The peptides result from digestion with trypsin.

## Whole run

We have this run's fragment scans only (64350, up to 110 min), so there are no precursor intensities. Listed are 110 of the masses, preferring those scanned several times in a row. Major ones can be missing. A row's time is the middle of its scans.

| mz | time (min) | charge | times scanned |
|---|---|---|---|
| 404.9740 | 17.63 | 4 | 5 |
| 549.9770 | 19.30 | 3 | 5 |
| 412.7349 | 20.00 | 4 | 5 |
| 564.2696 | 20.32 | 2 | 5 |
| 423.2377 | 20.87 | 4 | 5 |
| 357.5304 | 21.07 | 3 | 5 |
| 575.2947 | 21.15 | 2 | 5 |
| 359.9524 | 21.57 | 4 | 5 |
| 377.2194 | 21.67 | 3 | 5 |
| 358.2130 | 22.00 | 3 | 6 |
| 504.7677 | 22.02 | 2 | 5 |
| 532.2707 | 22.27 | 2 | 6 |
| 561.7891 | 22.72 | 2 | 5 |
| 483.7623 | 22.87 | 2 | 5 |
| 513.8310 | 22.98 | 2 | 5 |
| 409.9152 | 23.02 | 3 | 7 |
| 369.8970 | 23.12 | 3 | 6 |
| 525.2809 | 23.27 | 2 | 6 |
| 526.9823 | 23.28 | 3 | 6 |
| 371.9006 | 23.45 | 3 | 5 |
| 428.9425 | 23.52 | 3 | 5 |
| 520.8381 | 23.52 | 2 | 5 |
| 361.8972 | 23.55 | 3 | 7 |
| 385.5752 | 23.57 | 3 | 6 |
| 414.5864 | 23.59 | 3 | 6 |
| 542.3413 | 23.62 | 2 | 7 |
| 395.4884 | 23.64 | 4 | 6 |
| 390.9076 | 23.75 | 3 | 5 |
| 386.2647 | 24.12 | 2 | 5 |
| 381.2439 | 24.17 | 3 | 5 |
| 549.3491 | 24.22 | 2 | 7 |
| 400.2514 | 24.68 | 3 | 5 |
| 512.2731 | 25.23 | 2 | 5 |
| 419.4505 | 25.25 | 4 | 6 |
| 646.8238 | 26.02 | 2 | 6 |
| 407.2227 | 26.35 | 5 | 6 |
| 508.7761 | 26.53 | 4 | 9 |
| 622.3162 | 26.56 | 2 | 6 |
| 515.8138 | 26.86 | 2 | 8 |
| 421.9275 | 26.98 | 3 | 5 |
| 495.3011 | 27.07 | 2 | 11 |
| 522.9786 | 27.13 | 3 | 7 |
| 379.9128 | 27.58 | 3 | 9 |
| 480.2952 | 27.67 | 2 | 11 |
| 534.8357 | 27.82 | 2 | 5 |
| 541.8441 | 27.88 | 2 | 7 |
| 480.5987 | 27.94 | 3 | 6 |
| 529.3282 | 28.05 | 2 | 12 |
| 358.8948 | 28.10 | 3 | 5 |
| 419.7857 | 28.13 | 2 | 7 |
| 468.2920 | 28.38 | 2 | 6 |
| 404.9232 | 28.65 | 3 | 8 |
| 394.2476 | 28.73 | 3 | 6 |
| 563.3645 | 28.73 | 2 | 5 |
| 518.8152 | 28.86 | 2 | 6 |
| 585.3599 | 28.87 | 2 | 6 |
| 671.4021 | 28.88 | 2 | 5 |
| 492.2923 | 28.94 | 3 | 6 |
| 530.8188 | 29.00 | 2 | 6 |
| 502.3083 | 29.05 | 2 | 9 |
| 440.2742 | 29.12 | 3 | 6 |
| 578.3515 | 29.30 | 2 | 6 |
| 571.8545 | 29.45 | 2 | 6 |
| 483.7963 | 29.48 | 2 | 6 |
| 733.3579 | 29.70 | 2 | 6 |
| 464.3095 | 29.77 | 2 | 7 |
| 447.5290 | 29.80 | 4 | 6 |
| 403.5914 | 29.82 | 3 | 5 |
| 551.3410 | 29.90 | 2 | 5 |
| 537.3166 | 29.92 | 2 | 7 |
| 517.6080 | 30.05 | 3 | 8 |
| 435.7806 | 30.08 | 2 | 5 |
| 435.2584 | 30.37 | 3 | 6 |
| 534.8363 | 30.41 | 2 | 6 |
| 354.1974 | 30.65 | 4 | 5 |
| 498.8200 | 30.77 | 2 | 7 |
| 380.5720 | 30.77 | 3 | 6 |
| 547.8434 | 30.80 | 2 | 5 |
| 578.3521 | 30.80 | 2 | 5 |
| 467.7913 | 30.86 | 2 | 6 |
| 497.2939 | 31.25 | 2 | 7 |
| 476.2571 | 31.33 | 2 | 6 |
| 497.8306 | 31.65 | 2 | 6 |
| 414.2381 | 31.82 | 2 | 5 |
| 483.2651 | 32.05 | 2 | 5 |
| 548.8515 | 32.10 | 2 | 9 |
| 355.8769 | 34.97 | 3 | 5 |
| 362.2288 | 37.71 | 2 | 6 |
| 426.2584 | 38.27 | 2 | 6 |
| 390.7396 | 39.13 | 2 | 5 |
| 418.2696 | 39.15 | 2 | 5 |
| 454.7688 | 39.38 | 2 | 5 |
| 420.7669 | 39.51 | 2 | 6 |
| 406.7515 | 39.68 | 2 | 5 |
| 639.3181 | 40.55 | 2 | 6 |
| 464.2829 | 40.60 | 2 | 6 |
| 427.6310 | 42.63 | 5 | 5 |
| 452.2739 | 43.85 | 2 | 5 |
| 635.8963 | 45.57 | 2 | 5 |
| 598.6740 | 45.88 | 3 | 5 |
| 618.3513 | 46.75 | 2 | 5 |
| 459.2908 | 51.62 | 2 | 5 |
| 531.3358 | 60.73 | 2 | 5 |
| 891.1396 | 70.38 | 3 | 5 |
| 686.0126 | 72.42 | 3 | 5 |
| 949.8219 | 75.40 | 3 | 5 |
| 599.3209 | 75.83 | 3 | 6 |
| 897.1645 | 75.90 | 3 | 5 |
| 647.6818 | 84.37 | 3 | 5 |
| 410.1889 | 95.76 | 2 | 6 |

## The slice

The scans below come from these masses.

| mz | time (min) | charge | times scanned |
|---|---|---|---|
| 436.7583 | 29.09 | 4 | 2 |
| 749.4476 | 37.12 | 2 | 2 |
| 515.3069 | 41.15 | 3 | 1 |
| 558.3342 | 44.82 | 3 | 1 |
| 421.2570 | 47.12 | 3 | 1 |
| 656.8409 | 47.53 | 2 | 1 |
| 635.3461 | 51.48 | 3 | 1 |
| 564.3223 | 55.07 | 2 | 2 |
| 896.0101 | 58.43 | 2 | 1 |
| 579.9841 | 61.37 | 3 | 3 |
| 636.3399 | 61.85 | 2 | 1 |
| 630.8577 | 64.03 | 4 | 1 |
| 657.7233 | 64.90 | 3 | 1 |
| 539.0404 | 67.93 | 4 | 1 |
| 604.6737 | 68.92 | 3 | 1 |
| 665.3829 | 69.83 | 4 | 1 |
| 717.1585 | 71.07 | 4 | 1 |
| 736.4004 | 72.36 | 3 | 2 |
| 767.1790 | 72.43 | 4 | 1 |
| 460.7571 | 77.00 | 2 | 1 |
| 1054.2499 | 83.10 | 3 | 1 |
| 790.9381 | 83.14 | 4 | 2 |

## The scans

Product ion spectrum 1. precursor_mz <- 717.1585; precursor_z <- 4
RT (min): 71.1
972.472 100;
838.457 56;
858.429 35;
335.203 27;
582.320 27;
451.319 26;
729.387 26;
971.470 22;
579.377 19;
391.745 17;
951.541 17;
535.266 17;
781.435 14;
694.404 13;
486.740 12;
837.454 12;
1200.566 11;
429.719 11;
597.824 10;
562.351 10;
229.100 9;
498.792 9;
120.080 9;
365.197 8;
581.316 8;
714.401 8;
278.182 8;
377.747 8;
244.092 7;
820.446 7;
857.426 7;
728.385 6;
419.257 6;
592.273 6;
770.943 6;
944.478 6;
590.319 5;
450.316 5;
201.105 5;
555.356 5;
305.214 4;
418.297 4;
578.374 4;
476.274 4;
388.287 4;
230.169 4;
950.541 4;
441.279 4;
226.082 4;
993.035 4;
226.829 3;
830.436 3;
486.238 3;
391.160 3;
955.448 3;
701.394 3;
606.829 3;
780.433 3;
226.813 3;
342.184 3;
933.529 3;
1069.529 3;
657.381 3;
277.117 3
Peak labels: 335.20 is b3++; 451.32 is y1; 391.75 is b4++; 597.82 is b8-H2O++; 498.79 is b6++; 714.40 is y7++; 278.18 is b2++; 770.94 is y8++; 555.36 is b2; 305.21 is whole tag; 418.30 is b1; 441.28 is b5++; 993.04 is y12++; 606.83 is b8++; 657.38 is y6++
Proposed sequence: (tmtpro)-LHNLVDESLLNDEK(tmtpro)DAK(tmtpro) (confidence 99%)

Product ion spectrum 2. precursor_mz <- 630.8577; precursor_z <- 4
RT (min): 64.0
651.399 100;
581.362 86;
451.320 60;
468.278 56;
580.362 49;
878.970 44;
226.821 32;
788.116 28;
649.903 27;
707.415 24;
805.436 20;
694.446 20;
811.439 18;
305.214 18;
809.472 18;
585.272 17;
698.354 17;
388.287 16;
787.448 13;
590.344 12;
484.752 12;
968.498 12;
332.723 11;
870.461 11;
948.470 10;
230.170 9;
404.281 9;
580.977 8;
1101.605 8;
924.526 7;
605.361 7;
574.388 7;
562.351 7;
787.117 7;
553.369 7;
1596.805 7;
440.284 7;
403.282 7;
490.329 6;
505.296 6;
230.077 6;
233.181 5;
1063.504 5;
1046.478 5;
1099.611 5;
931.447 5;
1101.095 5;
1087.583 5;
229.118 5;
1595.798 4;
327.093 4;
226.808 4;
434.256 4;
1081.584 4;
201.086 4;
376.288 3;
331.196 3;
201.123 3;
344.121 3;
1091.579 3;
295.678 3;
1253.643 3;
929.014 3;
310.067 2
Peak labels: 651.40 is y3; 581.36 is b2; 451.32 is y1; 468.28 is b1; 580.36 is y2; 878.97 is b10++; 649.90 is b6++; 707.42 is b7++; 694.45 is b3; 305.21 is whole tag; 809.47 is b4; 870.46 is b10-NH3++; 605.36 is internal-DGK(tmtpro); 562.35 is y2-H2O; 553.37 is a2; 440.28 is a1; 490.33 is internal-GK(tmtpro); 230.08 is internal-DN; 229.12 is internal-LD; 201.09 is internal-AE; 201.12 is internal-LD-CO; 344.12 is internal-DNN
Proposed sequence: (tmtpro)-YILDGK(tmtpro)DNNDIAEK(tmtpro) (confidence 99%)

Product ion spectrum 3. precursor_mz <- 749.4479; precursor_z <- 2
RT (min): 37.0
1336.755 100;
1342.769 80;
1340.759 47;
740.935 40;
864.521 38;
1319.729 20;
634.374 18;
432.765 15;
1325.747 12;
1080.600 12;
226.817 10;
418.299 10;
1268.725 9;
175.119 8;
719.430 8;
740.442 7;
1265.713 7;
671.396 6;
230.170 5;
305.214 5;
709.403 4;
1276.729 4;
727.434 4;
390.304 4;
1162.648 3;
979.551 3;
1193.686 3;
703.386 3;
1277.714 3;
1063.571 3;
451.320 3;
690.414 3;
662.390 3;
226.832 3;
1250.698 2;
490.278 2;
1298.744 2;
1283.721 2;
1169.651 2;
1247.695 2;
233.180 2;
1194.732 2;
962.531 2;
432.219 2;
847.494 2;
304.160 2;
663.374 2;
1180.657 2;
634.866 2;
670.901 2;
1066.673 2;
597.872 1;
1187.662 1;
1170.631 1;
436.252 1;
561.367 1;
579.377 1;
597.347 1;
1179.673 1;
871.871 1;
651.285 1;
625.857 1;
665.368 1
Peak labels: 740.94 is precursor-NH3++; 864.52 is y4; 634.37 is b3; 432.77 is y4++; 1080.60 is y6; 418.30 is b1; 175.12 is y1; 740.44 is precursor-H2O++; 305.21 is whole tag; 390.30 is a1; 979.55 is y5; 1063.57 is y6-NH3; 690.41 is internal-K(tmtpro)QE; 662.39 is b6++; 490.28 is y5++; 1194.73 is b5; 962.53 is y5-NH3; 432.22 is y3; 847.49 is y4-NH3; 304.16 is y2; 1066.67 is b4; 597.87 is b5++
Proposed sequence: (tmtpro)-ITDK(tmtpro)QER (confidence 99%)

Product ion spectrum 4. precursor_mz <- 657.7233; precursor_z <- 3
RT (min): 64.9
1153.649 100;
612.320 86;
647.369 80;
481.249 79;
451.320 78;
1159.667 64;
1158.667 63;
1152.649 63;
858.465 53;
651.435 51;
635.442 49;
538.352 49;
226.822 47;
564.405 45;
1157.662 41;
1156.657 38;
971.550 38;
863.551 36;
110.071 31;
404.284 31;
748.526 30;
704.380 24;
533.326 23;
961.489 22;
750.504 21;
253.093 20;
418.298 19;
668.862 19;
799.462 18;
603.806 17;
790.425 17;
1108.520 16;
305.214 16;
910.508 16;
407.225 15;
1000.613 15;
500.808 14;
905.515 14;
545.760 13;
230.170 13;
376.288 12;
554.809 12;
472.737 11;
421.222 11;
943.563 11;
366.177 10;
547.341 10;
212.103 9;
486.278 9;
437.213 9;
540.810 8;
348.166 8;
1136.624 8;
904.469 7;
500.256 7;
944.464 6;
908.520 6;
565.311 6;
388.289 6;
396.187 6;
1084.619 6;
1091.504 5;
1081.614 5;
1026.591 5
Peak labels: 612.32 is b8++; 647.37 is b3; 451.32 is y1; 858.47 is b5; 635.44 is y3; 564.41 is y2; 971.55 is b6; 863.55 is y5; 110.07 is imm. H; 404.28 is b1; 748.53 is y4; 704.38 is b10++; 533.33 is b2; 253.09 is internal-HD; 668.86 is b9++; 603.81 is b8-NH3++; 305.21 is whole tag; 1000.61 is y6; 500.81 is y6++; 376.29 is a1; 554.81 is b7++; 366.18 is internal-LHD; 212.10 is internal-NP; 437.21 is internal-HDLA
Proposed sequence: (tmtpro)-VENPNLHDLAIK(tmtpro) (confidence 99%)
Probable second peptide in the scan: (tmtpro)-IENENGM(ox)IVLSK(tmtpro) (3+, m/z 657.71): 538.35 is y2; 547.34 is b2; 651.44 is y3; 750.50 is y4; 790.43 is b4; 904.47 is b5; 961.49 is b6; 1108.52 is b7

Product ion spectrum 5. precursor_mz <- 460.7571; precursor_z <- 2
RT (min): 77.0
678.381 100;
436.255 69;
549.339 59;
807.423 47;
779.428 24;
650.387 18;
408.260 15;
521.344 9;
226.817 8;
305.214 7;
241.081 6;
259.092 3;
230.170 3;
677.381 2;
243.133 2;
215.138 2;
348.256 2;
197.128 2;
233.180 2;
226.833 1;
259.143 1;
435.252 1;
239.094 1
Peak labels: none
Proposed sequence: no peptide assigned

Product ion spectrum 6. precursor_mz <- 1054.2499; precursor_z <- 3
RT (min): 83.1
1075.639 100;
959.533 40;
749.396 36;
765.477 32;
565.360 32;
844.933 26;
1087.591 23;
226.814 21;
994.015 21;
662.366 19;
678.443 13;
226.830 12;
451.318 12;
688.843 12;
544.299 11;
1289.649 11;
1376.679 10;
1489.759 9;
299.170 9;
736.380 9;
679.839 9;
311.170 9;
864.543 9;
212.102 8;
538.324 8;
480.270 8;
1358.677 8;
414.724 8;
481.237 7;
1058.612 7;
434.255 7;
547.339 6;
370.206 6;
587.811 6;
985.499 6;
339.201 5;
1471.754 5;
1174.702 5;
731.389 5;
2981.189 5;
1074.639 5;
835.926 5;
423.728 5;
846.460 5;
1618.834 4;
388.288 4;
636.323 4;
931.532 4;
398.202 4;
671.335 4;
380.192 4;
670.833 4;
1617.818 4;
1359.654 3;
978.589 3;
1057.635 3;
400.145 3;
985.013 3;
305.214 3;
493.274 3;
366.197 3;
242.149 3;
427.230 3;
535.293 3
Peak labels: 1075.64 is y7; 959.53 is b6; 749.40 is b4; 765.48 is y4; 565.36 is y2; 1087.59 is b7; 662.37 is b3; 678.44 is y3; 451.32 is y1; 1289.65 is b9; 1376.68 is b10; 1489.76 is b11; 299.17 is internal-ALN; 311.17 is internal-VPN; 864.54 is y5; 212.10 is internal-PN; 538.32 is y7++; 1358.68 is b10-H2O; 1058.61 is y7-NH3; 434.26 is b1; 547.34 is b2; 370.21 is internal-ALNA; 339.20 is internal-PIQ; 1471.75 is b11-H2O; 1174.70 is y8; 731.39 is b4-H2O; 1618.83 is b12 isotope; 931.53 is a6; 398.20 is internal-PNVS; 1617.82 is b12; 1359.65 is b10-NH3; 978.59 is y6; 1057.64 is y7-H2O; 305.21 is whole tag; 242.15 is internal-IQ; 427.23 is internal-QALN
Proposed sequence: (tmtpro)-ELDSPIQSDSIQALNAVPNVSINK(tmtpro) (confidence 99%)

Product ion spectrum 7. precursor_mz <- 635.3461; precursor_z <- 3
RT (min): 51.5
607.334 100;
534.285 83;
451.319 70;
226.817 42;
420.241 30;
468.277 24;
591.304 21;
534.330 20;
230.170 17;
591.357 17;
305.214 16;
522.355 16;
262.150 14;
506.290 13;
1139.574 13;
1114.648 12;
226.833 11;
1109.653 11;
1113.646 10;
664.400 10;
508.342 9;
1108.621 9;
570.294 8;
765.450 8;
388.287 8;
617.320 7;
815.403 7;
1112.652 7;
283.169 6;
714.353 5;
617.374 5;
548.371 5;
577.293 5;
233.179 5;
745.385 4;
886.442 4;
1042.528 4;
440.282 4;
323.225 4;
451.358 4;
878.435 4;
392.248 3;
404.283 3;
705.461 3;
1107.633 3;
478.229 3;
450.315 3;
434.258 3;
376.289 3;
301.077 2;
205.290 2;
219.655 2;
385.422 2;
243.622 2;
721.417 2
Peak labels: 468.28 is b1; 305.21 is whole tag; 262.15 is y2; 1139.57 is y11; 664.40 is b3; 570.29 is y11++; 765.45 is b4; 815.40 is y7; 714.35 is y6; 577.29 is y5; 886.44 is y8; 1042.53 is y10; 440.28 is a1; 478.23 is y4
Proposed sequence: (tmtpro)-YPVTPGVATHVTDSR (confidence 99%)

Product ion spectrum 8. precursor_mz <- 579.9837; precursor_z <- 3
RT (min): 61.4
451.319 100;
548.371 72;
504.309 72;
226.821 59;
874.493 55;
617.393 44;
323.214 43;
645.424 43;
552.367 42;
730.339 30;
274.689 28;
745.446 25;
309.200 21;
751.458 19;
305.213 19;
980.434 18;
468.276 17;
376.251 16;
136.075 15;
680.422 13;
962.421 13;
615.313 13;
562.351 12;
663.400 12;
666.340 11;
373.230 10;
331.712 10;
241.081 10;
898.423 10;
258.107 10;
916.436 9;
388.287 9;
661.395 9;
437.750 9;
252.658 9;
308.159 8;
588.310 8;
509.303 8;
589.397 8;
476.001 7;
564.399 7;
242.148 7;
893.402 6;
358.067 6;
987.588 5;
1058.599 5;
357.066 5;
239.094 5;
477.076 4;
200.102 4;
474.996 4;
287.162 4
Peak labels: 451.32 is y1; 548.37 is y2; 323.21 is y3++; 645.42 is y3; 730.34 is b3; 274.69 is y2++; 305.21 is whole tag; 980.43 is b5; 468.28 is b1; 136.08 is imm. Y; 962.42 is b5-H2O; 615.31 is b2; 666.34 is b3-CH4SO; 916.44 is b5-CH4SO; 893.40 is b4
Proposed sequence: (tmtpro)-YM(ox)DYSLPPK(tmtpro) (confidence 99%)
Probable second peptide in the scan: (tmtpro)-AQLQEIAQTK(tmtpro) (3+, m/z 580.02): 504.31 is b2; 552.37 is y2; 617.39 is b3; 680.42 is y3; 745.45 is b4; 751.46 is y4; 874.49 is b5

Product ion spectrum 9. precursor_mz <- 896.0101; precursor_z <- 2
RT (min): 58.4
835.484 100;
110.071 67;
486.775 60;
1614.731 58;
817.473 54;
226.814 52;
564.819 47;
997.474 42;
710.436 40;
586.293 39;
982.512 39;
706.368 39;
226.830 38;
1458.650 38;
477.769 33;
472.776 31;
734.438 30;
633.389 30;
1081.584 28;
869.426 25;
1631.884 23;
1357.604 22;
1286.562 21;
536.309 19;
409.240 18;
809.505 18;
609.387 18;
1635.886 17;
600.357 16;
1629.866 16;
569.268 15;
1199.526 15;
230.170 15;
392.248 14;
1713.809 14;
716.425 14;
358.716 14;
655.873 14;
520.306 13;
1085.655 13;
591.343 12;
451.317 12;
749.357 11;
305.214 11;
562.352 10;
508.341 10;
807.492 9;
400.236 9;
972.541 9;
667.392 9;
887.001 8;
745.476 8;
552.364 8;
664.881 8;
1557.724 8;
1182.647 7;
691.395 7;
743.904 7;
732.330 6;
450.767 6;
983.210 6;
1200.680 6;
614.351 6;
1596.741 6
Peak labels: 710.44 is y4; 982.51 is b6; 706.37 is b4; 1081.58 is b7; 869.43 is b5; 809.51 is y5; 609.39 is y3; 392.25 is b1; 520.31 is b2; 1085.66 is y7; 591.34 is b3; 451.32 is y1; 305.21 is whole tag; 508.34 is y2; 887.00 is precursor-H2O++; 1182.65 is b8; 691.40 is y10-H2O++; 1200.68 is y8
Proposed sequence: (tmtpro)-SQADYLVTTGK(tmtpro) (confidence 99%)
Probable second peptide in the scan: (tmtpro)-SIGATTHVGVTASSDTFYPGQER (3+, m/z 895.79): 562.35 is b3; 586.29 is y5; 633.39 is b4; 734.44 is b5; 749.36 is y6; 835.48 is b6; 972.54 is b7; 997.47 is y8; 1199.53 is y10; 1286.56 is y11; 1357.60 is y12; 1458.65 is y13; 1557.72 is y14; 1614.73 is y15; 1713.81 is y16

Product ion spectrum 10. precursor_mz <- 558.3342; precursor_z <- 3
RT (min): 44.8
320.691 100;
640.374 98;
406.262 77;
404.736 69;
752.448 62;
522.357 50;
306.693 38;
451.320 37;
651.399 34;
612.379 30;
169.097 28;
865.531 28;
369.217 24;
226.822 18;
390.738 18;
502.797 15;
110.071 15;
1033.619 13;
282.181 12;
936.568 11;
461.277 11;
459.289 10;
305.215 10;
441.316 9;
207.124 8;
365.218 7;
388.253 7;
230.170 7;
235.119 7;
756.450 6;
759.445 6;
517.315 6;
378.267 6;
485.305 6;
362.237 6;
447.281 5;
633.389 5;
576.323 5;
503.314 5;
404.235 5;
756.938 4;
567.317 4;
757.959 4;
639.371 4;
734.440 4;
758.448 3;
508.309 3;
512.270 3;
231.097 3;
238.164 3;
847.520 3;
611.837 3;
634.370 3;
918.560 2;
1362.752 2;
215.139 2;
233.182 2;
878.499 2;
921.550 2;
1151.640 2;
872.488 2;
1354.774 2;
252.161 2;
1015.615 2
Peak labels: 320.69 is b3++; 640.37 is b3; 406.26 is b1; 404.74 is b5++; 752.45 is y4; 522.36 is y2; 451.32 is y1; 651.40 is y3; 612.38 is a3; 169.10 is internal-PA; 865.53 is y5; 369.22 is b4++; 502.80 is b7-H2O++; 110.07 is imm. H; 1033.62 is y7; 282.18 is internal-PAL; 936.57 is y6; 461.28 is b6++; 305.22 is whole tag; 207.12 is internal-PH-CO; 235.12 is internal-PH; 517.32 is y7++; 378.27 is a1; 485.31 is b2-H2O; 633.39 is y3-H2O; 576.32 is b8++; 503.31 is b2; 567.32 is b8-H2O++; 734.44 is y4-H2O; 508.31 is y7-H2O++; 512.27 is internal-PALTE; 231.10 is internal-TE; 847.52 is y5-H2O; 611.84 is b9++; 634.37 is y9++; 918.56 is y6-H2O; 215.14 is internal-LT; 921.55 is b6; 1151.64 is b8; 1015.62 is y7-H2O
Proposed sequence: (tmtpro)-TPHPALTEAK(tmtpro) (confidence 99%)

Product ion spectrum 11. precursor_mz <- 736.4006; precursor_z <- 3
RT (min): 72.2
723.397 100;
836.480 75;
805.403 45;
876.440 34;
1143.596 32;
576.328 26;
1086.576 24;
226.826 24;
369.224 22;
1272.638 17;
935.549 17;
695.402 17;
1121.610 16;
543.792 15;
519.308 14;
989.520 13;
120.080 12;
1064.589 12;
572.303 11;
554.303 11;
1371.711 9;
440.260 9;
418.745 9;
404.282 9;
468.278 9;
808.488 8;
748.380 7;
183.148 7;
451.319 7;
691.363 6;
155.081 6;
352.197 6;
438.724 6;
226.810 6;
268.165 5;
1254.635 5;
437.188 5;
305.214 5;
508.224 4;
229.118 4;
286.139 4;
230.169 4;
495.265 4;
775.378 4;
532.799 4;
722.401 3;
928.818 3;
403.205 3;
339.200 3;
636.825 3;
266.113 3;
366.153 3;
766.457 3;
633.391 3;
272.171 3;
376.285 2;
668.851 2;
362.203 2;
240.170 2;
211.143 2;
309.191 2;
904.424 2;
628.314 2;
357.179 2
Peak labels: 723.40 is b4; 836.48 is b5; 805.40 is y8; 876.44 is y9; 1143.60 is y12; 576.33 is b3; 1086.58 is y11; 369.22 is y3; 1272.64 is y13; 935.55 is b6; 695.40 is a4; 1121.61 is b8; 543.79 is y11++; 519.31 is b2; 989.52 is y10; 120.08 is imm. F; 1064.59 is b7; 572.30 is y12++; 554.30 is y5; 1371.71 is y14; 440.26 is y4; 404.28 is b1; 808.49 is a5; 748.38 is y7; 183.15 is internal-PL-CO; 691.36 is y6; 155.08 is internal-GP; 352.20 is y3-NH3; 438.72 is y9++; 268.17 is internal-GPL; 1254.64 is y13-H2O; 305.21 is whole tag; 229.12 is internal-VE; 286.14 is internal-VEG; 495.27 is y10++; 403.21 is y8++; 339.20 is internal-GPLA; 636.83 is y13++; 366.15 is internal-GGHN; 272.17 is y2; 376.29 is a1; 211.14 is internal-PL; 628.31 is y13-NH3++
Proposed sequence: (tmtpro)-VDGFIVEGPLAGGHNAPPR (confidence 99%)

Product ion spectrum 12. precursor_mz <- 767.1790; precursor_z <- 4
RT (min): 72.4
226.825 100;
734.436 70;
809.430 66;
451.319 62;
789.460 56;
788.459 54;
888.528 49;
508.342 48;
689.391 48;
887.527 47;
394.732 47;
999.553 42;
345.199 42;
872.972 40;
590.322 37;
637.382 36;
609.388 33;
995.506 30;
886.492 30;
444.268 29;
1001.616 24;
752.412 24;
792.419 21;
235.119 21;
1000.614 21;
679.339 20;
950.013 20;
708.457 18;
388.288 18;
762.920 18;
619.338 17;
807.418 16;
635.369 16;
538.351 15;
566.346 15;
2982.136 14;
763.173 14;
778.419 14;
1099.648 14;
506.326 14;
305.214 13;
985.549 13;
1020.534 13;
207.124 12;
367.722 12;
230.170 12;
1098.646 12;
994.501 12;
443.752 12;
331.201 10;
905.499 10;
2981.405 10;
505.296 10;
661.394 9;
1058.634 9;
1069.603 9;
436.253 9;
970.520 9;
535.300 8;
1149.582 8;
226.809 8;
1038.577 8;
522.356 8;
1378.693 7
Peak labels: 734.44 is y4; 451.32 is y1; 637.38 is y3; 792.42 is b4; 679.34 is b3; 762.92 is precursor-NH3++++; 566.35 is y2; 763.17 is precursor-NH3++++ isotope; 305.21 is whole tag; 1020.53 is b6; 367.72 is y4++; 905.50 is b5; 1069.60 is y7; 436.25 is b1; 535.30 is y7++; 1038.58 is b13-H2O++
Proposed sequence: (tmtpro)-MNELLDQYK(tmtpro)PGVPHTPADK(tmtpro) (confidence 99%)

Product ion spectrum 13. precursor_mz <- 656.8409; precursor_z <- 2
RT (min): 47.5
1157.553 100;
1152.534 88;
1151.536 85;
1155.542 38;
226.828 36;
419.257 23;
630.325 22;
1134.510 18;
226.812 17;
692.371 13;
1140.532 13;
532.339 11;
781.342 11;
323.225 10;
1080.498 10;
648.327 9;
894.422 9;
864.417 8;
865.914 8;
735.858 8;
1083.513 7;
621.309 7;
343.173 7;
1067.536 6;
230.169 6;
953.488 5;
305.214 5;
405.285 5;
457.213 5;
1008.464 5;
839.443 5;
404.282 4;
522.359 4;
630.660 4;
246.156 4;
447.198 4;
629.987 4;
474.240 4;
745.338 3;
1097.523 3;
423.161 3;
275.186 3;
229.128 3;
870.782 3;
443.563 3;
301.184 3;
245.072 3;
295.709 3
Peak labels: 419.26 is b1; 692.37 is b3; 532.34 is b2; 781.34 is y6; 648.33 is precursor-NH3++; 894.42 is y7; 621.31 is y5; 343.17 is y3-NH3; 1067.54 is b6; 953.49 is b5; 305.21 is whole tag; 457.21 is y4-NH3; 839.44 is b4; 246.16 is y2; 474.24 is y4; 229.13 is y2-NH3
Proposed sequence: (tmtpro)-NIC(cam)FNNAR (confidence 99%)

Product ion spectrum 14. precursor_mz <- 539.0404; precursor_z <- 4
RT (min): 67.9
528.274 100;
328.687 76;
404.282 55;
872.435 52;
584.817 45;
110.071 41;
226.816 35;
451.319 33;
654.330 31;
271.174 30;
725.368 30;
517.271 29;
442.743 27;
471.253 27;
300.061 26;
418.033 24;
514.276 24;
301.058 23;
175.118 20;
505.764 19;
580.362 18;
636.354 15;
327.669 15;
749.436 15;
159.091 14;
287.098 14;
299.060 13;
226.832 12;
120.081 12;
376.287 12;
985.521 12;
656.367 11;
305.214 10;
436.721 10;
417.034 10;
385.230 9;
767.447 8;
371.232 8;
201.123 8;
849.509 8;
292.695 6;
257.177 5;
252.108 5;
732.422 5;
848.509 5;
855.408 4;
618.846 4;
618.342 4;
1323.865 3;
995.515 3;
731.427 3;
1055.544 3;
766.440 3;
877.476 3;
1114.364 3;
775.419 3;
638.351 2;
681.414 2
Peak labels: 528.27 is b7++; 328.69 is b3++; 404.28 is b1; 872.44 is y7; 584.82 is b8++; 110.07 is imm. H; 654.33 is y5; 271.17 is b2++; 725.37 is y6; 517.27 is y4; 442.74 is b5++; 471.25 is b6++; 175.12 is y1; 327.67 is y5++; 287.10 is internal-DGN; 120.08 is imm. F; 376.29 is a1; 985.52 is y8; 656.37 is b3; 305.21 is whole tag; 436.72 is y7++; 385.23 is b4++; 252.11 is internal-HN; 855.41 is y7-NH3; 1055.54 is b7; 638.35 is b3-H2O
Proposed sequence: (tmtpro)-VHDLDGNLIFAHNLDR (confidence 99%)
Probable second peptide in the scan: (tmtpro)-ETTIVWEK(tmtpro) (3+, m/z 538.65): 451.32 is y1; 580.36 is y2; 636.35 is b3; 749.44 is b4; 766.44 is y3; 848.51 is b5

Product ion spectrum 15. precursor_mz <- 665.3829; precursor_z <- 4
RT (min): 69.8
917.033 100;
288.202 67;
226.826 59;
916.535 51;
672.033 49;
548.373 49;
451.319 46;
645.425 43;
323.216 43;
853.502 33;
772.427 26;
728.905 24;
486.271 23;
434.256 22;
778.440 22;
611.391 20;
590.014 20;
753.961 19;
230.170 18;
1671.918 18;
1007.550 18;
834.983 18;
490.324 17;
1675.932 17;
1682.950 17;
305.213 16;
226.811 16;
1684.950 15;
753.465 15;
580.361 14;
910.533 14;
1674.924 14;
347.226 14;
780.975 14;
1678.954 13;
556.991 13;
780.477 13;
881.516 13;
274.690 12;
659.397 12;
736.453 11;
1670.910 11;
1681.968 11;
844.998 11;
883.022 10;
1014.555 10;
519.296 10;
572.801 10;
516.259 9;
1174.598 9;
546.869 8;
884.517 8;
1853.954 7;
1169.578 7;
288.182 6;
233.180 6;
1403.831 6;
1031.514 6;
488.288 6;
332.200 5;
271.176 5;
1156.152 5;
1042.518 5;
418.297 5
Peak labels: 672.03 is b12+++; 548.37 is y2; 451.32 is y1; 645.43 is y3; 323.22 is y3++; 728.91 is b7++; 486.27 is b7+++; 778.44 is b8++; 590.01 is b10+++; 1007.55 is b12++; 834.98 is b9++; 305.21 is whole tag; 556.99 is b9+++; 274.69 is y2++; 519.30 is b8+++; 884.52 is b10++
Proposed sequence: (tmtpro)-DRGEK(tmtpro)FDVIVMDPPK(tmtpro) (confidence 99%)

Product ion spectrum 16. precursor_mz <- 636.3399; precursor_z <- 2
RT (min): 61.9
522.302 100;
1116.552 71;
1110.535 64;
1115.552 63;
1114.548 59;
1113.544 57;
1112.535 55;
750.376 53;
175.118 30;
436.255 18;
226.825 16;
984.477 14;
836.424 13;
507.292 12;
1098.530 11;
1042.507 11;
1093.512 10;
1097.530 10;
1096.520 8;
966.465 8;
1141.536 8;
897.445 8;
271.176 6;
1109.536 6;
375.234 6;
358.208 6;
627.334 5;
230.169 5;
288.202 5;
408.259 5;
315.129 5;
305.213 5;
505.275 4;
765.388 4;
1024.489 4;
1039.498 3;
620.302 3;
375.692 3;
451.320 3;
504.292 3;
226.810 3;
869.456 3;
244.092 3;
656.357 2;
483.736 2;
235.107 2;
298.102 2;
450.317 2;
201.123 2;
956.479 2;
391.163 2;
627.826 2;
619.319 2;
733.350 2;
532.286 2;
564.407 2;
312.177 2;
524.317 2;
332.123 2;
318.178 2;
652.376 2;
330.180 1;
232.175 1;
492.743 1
Peak labels: 522.30 is y4; 750.38 is b4; 175.12 is y1; 436.26 is b1; 984.48 is b6; 836.42 is y7; 507.29 is b2; 966.47 is b6-H2O; 897.45 is b5; 271.18 is y2-NH3; 375.23 is y3; 358.21 is y3-NH3; 627.33 is precursor-H2O++; 288.20 is y2; 408.26 is a1; 315.13 is internal-AQD; 305.21 is whole tag; 505.28 is y4-NH3; 765.39 is y6; 620.30 is y5-NH3; 504.29 is y4-H2O; 956.48 is a6; 391.16 is internal-QDF; 627.83 is precursor-NH3++; 619.32 is y5-H2O; 733.35 is b4-NH3
Proposed sequence: (tmtpro)-MAQDFSLR (confidence 99%)

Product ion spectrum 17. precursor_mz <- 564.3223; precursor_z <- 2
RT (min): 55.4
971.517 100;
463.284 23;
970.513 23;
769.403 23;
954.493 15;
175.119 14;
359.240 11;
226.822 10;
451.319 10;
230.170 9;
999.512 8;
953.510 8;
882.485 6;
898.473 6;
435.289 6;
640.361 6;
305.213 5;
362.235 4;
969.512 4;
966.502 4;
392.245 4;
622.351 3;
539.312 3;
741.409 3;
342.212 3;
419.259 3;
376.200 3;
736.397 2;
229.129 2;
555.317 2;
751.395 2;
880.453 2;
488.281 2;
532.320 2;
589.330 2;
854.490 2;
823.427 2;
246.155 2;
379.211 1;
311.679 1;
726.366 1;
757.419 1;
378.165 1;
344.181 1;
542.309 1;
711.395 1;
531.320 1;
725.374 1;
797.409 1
Peak labels: 769.40 is b4; 175.12 is y1; 359.24 is y3; 882.49 is b5; 640.36 is b3; 305.21 is whole tag; 392.25 is b1; 622.35 is b3-H2O; 539.31 is b2; 741.41 is a4; 342.21 is y3-NH3; 736.40 is y6; 229.13 is y2-NH3; 555.32 is precursor-H2O++; 751.40 is b4-H2O; 488.28 is y4; 589.33 is y5; 854.49 is a5; 246.16 is y2; 378.17 is internal-FTE; 344.18 is internal-TEL
Proposed sequence: (tmtpro)-SFTELAR (confidence 99%)

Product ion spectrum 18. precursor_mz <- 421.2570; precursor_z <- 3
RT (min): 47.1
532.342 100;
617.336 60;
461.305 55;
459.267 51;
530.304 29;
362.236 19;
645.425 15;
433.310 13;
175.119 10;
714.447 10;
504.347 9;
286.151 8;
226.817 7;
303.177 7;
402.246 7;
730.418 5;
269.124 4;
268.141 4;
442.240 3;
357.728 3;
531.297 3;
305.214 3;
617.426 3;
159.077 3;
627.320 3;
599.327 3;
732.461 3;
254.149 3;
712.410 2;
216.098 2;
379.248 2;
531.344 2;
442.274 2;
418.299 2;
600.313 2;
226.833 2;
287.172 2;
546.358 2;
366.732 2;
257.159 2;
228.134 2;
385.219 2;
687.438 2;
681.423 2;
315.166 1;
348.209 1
Peak labels: 532.34 is b3; 617.34 is y6; 461.31 is b2; 459.27 is y4; 530.30 is y5; 362.24 is b1; 645.43 is b4; 433.31 is a2; 175.12 is y1; 714.45 is b5-H2O; 504.35 is a3; 286.15 is y2-NH3; 303.18 is y2; 402.25 is y3; 730.42 is y7; 442.24 is y4-NH3; 305.21 is whole tag; 617.43 is a4; 159.08 is internal-SA; 599.33 is y6-H2O; 732.46 is b5; 712.41 is y7-H2O; 216.10 is internal-SAG; 600.31 is y6-NH3; 228.13 is internal-VQ; 385.22 is y3-NH3; 315.17 is internal-SAGV
Proposed sequence: (tmtpro)-GVALSAGVQR (confidence 99%)

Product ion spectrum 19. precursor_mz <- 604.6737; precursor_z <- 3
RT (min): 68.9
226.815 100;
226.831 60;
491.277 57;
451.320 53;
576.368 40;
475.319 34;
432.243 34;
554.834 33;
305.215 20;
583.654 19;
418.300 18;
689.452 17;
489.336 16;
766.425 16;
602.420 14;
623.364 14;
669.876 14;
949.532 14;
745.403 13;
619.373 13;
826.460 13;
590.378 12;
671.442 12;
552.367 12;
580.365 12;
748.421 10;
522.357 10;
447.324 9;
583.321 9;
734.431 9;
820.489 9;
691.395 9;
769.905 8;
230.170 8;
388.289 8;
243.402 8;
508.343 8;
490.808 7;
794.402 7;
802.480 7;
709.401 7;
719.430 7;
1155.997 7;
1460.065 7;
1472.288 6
Peak labels: 451.32 is y1; 432.24 is y5++; 305.22 is whole tag; 418.30 is b1; 689.45 is b4; 489.34 is b2; 766.43 is y4; 602.42 is b3; 949.53 is b6; 671.44 is b4-H2O; 580.37 is y2; 748.42 is y4-H2O; 820.49 is b5; 691.40 is y3-H2O; 802.48 is b5-H2O; 709.40 is y3
Proposed sequence: (tmtpro)-LAISMEPGEEK(tmtpro) (confidence 99%)

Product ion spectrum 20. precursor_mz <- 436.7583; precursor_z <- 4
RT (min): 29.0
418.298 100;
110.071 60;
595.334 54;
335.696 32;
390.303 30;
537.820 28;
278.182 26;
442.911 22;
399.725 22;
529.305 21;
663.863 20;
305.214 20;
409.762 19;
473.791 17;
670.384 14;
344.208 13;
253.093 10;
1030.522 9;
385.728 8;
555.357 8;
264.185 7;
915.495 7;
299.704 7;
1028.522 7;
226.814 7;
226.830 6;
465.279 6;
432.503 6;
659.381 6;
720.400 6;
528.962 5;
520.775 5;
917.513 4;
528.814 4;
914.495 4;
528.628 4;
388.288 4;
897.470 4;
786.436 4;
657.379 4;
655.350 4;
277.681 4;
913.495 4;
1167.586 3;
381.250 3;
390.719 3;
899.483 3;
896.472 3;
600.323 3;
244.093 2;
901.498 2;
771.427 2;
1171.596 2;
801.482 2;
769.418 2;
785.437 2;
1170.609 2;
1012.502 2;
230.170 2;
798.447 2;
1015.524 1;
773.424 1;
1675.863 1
Peak labels: 418.30 is b1; 110.07 is imm. H; 595.33 is y8++; 335.70 is b3++; 390.30 is a1; 537.82 is y7++; 278.18 is b2++; 442.91 is y9+++; 399.73 is b4++; 529.31 is y7-NH3++; 663.86 is y9++; 305.21 is whole tag; 409.76 is y5++; 473.79 is y6++; 670.38 is b3; 253.09 is internal-HD; 555.36 is b2; 465.28 is y6-NH3++; 432.50 is precursor-NH3++++; 520.78 is b7++; 655.35 is y9-NH3++; 381.25 is y4++; 390.72 is b4-H2O++; 244.09 is internal-DQ; 801.48 is y5-NH3; 798.45 is b4
Proposed sequence: (tmtpro)-IHDQQGGPK(tmtpro)R (confidence 99%)

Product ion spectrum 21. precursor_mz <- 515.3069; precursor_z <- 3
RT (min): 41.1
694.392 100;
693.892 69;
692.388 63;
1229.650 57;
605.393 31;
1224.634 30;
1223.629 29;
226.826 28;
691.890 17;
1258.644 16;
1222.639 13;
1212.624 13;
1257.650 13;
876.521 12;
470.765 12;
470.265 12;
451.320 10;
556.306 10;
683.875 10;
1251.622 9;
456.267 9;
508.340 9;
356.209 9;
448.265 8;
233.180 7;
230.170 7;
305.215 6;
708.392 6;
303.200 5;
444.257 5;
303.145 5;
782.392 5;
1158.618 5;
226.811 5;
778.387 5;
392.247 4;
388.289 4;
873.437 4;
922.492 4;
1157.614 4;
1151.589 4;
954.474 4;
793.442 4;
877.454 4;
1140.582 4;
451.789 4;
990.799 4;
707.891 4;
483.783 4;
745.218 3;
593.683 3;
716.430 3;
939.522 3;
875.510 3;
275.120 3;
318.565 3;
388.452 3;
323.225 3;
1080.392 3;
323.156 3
Peak labels: 605.39 is y3; 470.77 is b5++ isotope; 470.27 is b5++; 451.32 is y1; 508.34 is y2; 356.21 is b3++; 305.22 is whole tag; 303.20 is y3++; 392.25 is b1; 922.49 is b5-NH3; 716.43 is y4-H2O; 939.52 is b5
Proposed sequence: (tmtpro)-SYRVEPGK(tmtpro) (confidence 99%)

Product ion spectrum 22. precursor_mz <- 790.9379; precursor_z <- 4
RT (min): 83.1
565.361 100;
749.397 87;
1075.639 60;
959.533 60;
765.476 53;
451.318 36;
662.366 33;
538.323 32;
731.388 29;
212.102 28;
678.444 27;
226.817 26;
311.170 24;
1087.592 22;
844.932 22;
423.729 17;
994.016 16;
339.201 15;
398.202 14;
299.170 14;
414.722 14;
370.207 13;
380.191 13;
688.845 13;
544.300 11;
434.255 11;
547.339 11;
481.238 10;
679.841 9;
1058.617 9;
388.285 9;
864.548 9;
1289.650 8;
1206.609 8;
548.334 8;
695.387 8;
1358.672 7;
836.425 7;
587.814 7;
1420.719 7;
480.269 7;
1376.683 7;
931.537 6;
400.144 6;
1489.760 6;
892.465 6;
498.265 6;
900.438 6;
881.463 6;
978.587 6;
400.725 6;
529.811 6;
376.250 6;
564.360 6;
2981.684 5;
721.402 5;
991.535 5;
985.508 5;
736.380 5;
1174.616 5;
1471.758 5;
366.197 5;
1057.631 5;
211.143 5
The same neutral mass as scan 6, in a different charge state and at about the same time. The peaks in common include that scan's y1, y2, y3, y4, y5, y6, y7 and y7++.
Peak labels: 565.36 is y2; 749.40 is b4; 1075.64 is y7; 959.53 is b6; 765.48 is y4; 451.32 is y1; 662.37 is b3; 538.32 is y7++; 731.39 is b4-H2O; 212.10 is internal-PN; 678.44 is y3; 311.17 is internal-VPN; 1087.59 is b7; 339.20 is internal-PIQ; 398.20 is internal-PNVS; 299.17 is internal-ALN; 370.21 is internal-ALNA; 434.26 is b1; 547.34 is b2; 1058.62 is y7-NH3; 864.55 is y5; 1289.65 is b9; 548.33 is y2-NH3; 1358.67 is b10-H2O; 1376.68 is b10; 931.54 is a6; 1489.76 is b11; 978.59 is y6; 529.81 is y7-NH3++; 721.40 is a4; 1174.62 is b8; 1471.76 is b11-H2O; 1057.63 is y7-H2O; 211.14 is internal-PI
Proposed sequence: (tmtpro)-ELDSPIQSDSIQALNAVPNVSINK(tmtpro) (confidence 99%)

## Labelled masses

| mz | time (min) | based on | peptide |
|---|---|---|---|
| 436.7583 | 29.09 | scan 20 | (tmtpro)-IHDQQGGPK(tmtpro)R |
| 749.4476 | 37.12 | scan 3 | (tmtpro)-ITDK(tmtpro)QER |
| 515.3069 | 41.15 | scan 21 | (tmtpro)-SYRVEPGK(tmtpro) |
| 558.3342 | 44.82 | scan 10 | (tmtpro)-TPHPALTEAK(tmtpro) |
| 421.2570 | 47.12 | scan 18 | (tmtpro)-GVALSAGVQR |
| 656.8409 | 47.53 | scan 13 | (tmtpro)-NIC(cam)FNNAR |
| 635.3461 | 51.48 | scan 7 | (tmtpro)-YPVTPGVATHVTDSR |
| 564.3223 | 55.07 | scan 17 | (tmtpro)-SFTELAR |
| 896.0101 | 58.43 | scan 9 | (tmtpro)-SQADYLVTTGK(tmtpro) |
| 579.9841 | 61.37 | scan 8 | (tmtpro)-YM(ox)DYSLPPK(tmtpro) |
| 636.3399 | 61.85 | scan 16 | (tmtpro)-MAQDFSLR |
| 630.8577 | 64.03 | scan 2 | (tmtpro)-YILDGK(tmtpro)DNNDIAEK(tmtpro) |
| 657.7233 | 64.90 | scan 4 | (tmtpro)-VENPNLHDLAIK(tmtpro) |
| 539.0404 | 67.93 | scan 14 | (tmtpro)-VHDLDGNLIFAHNLDR |
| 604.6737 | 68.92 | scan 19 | (tmtpro)-LAISMEPGEEK(tmtpro) |
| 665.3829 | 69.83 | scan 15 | (tmtpro)-DRGEK(tmtpro)FDVIVMDPPK(tmtpro) |
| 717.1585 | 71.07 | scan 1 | (tmtpro)-LHNLVDESLLNDEK(tmtpro)DAK(tmtpro) |
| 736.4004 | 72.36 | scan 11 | (tmtpro)-VDGFIVEGPLAGGHNAPPR |
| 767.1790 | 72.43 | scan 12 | (tmtpro)-MNELLDQYK(tmtpro)PGVPHTPADK(tmtpro) |
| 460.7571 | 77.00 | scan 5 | unknown |
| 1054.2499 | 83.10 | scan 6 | (tmtpro)-ELDSPIQSDSIQALNAVPNVSINK(tmtpro) |
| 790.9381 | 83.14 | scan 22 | (tmtpro)-ELDSPIQSDSIQALNAVPNVSINK(tmtpro) |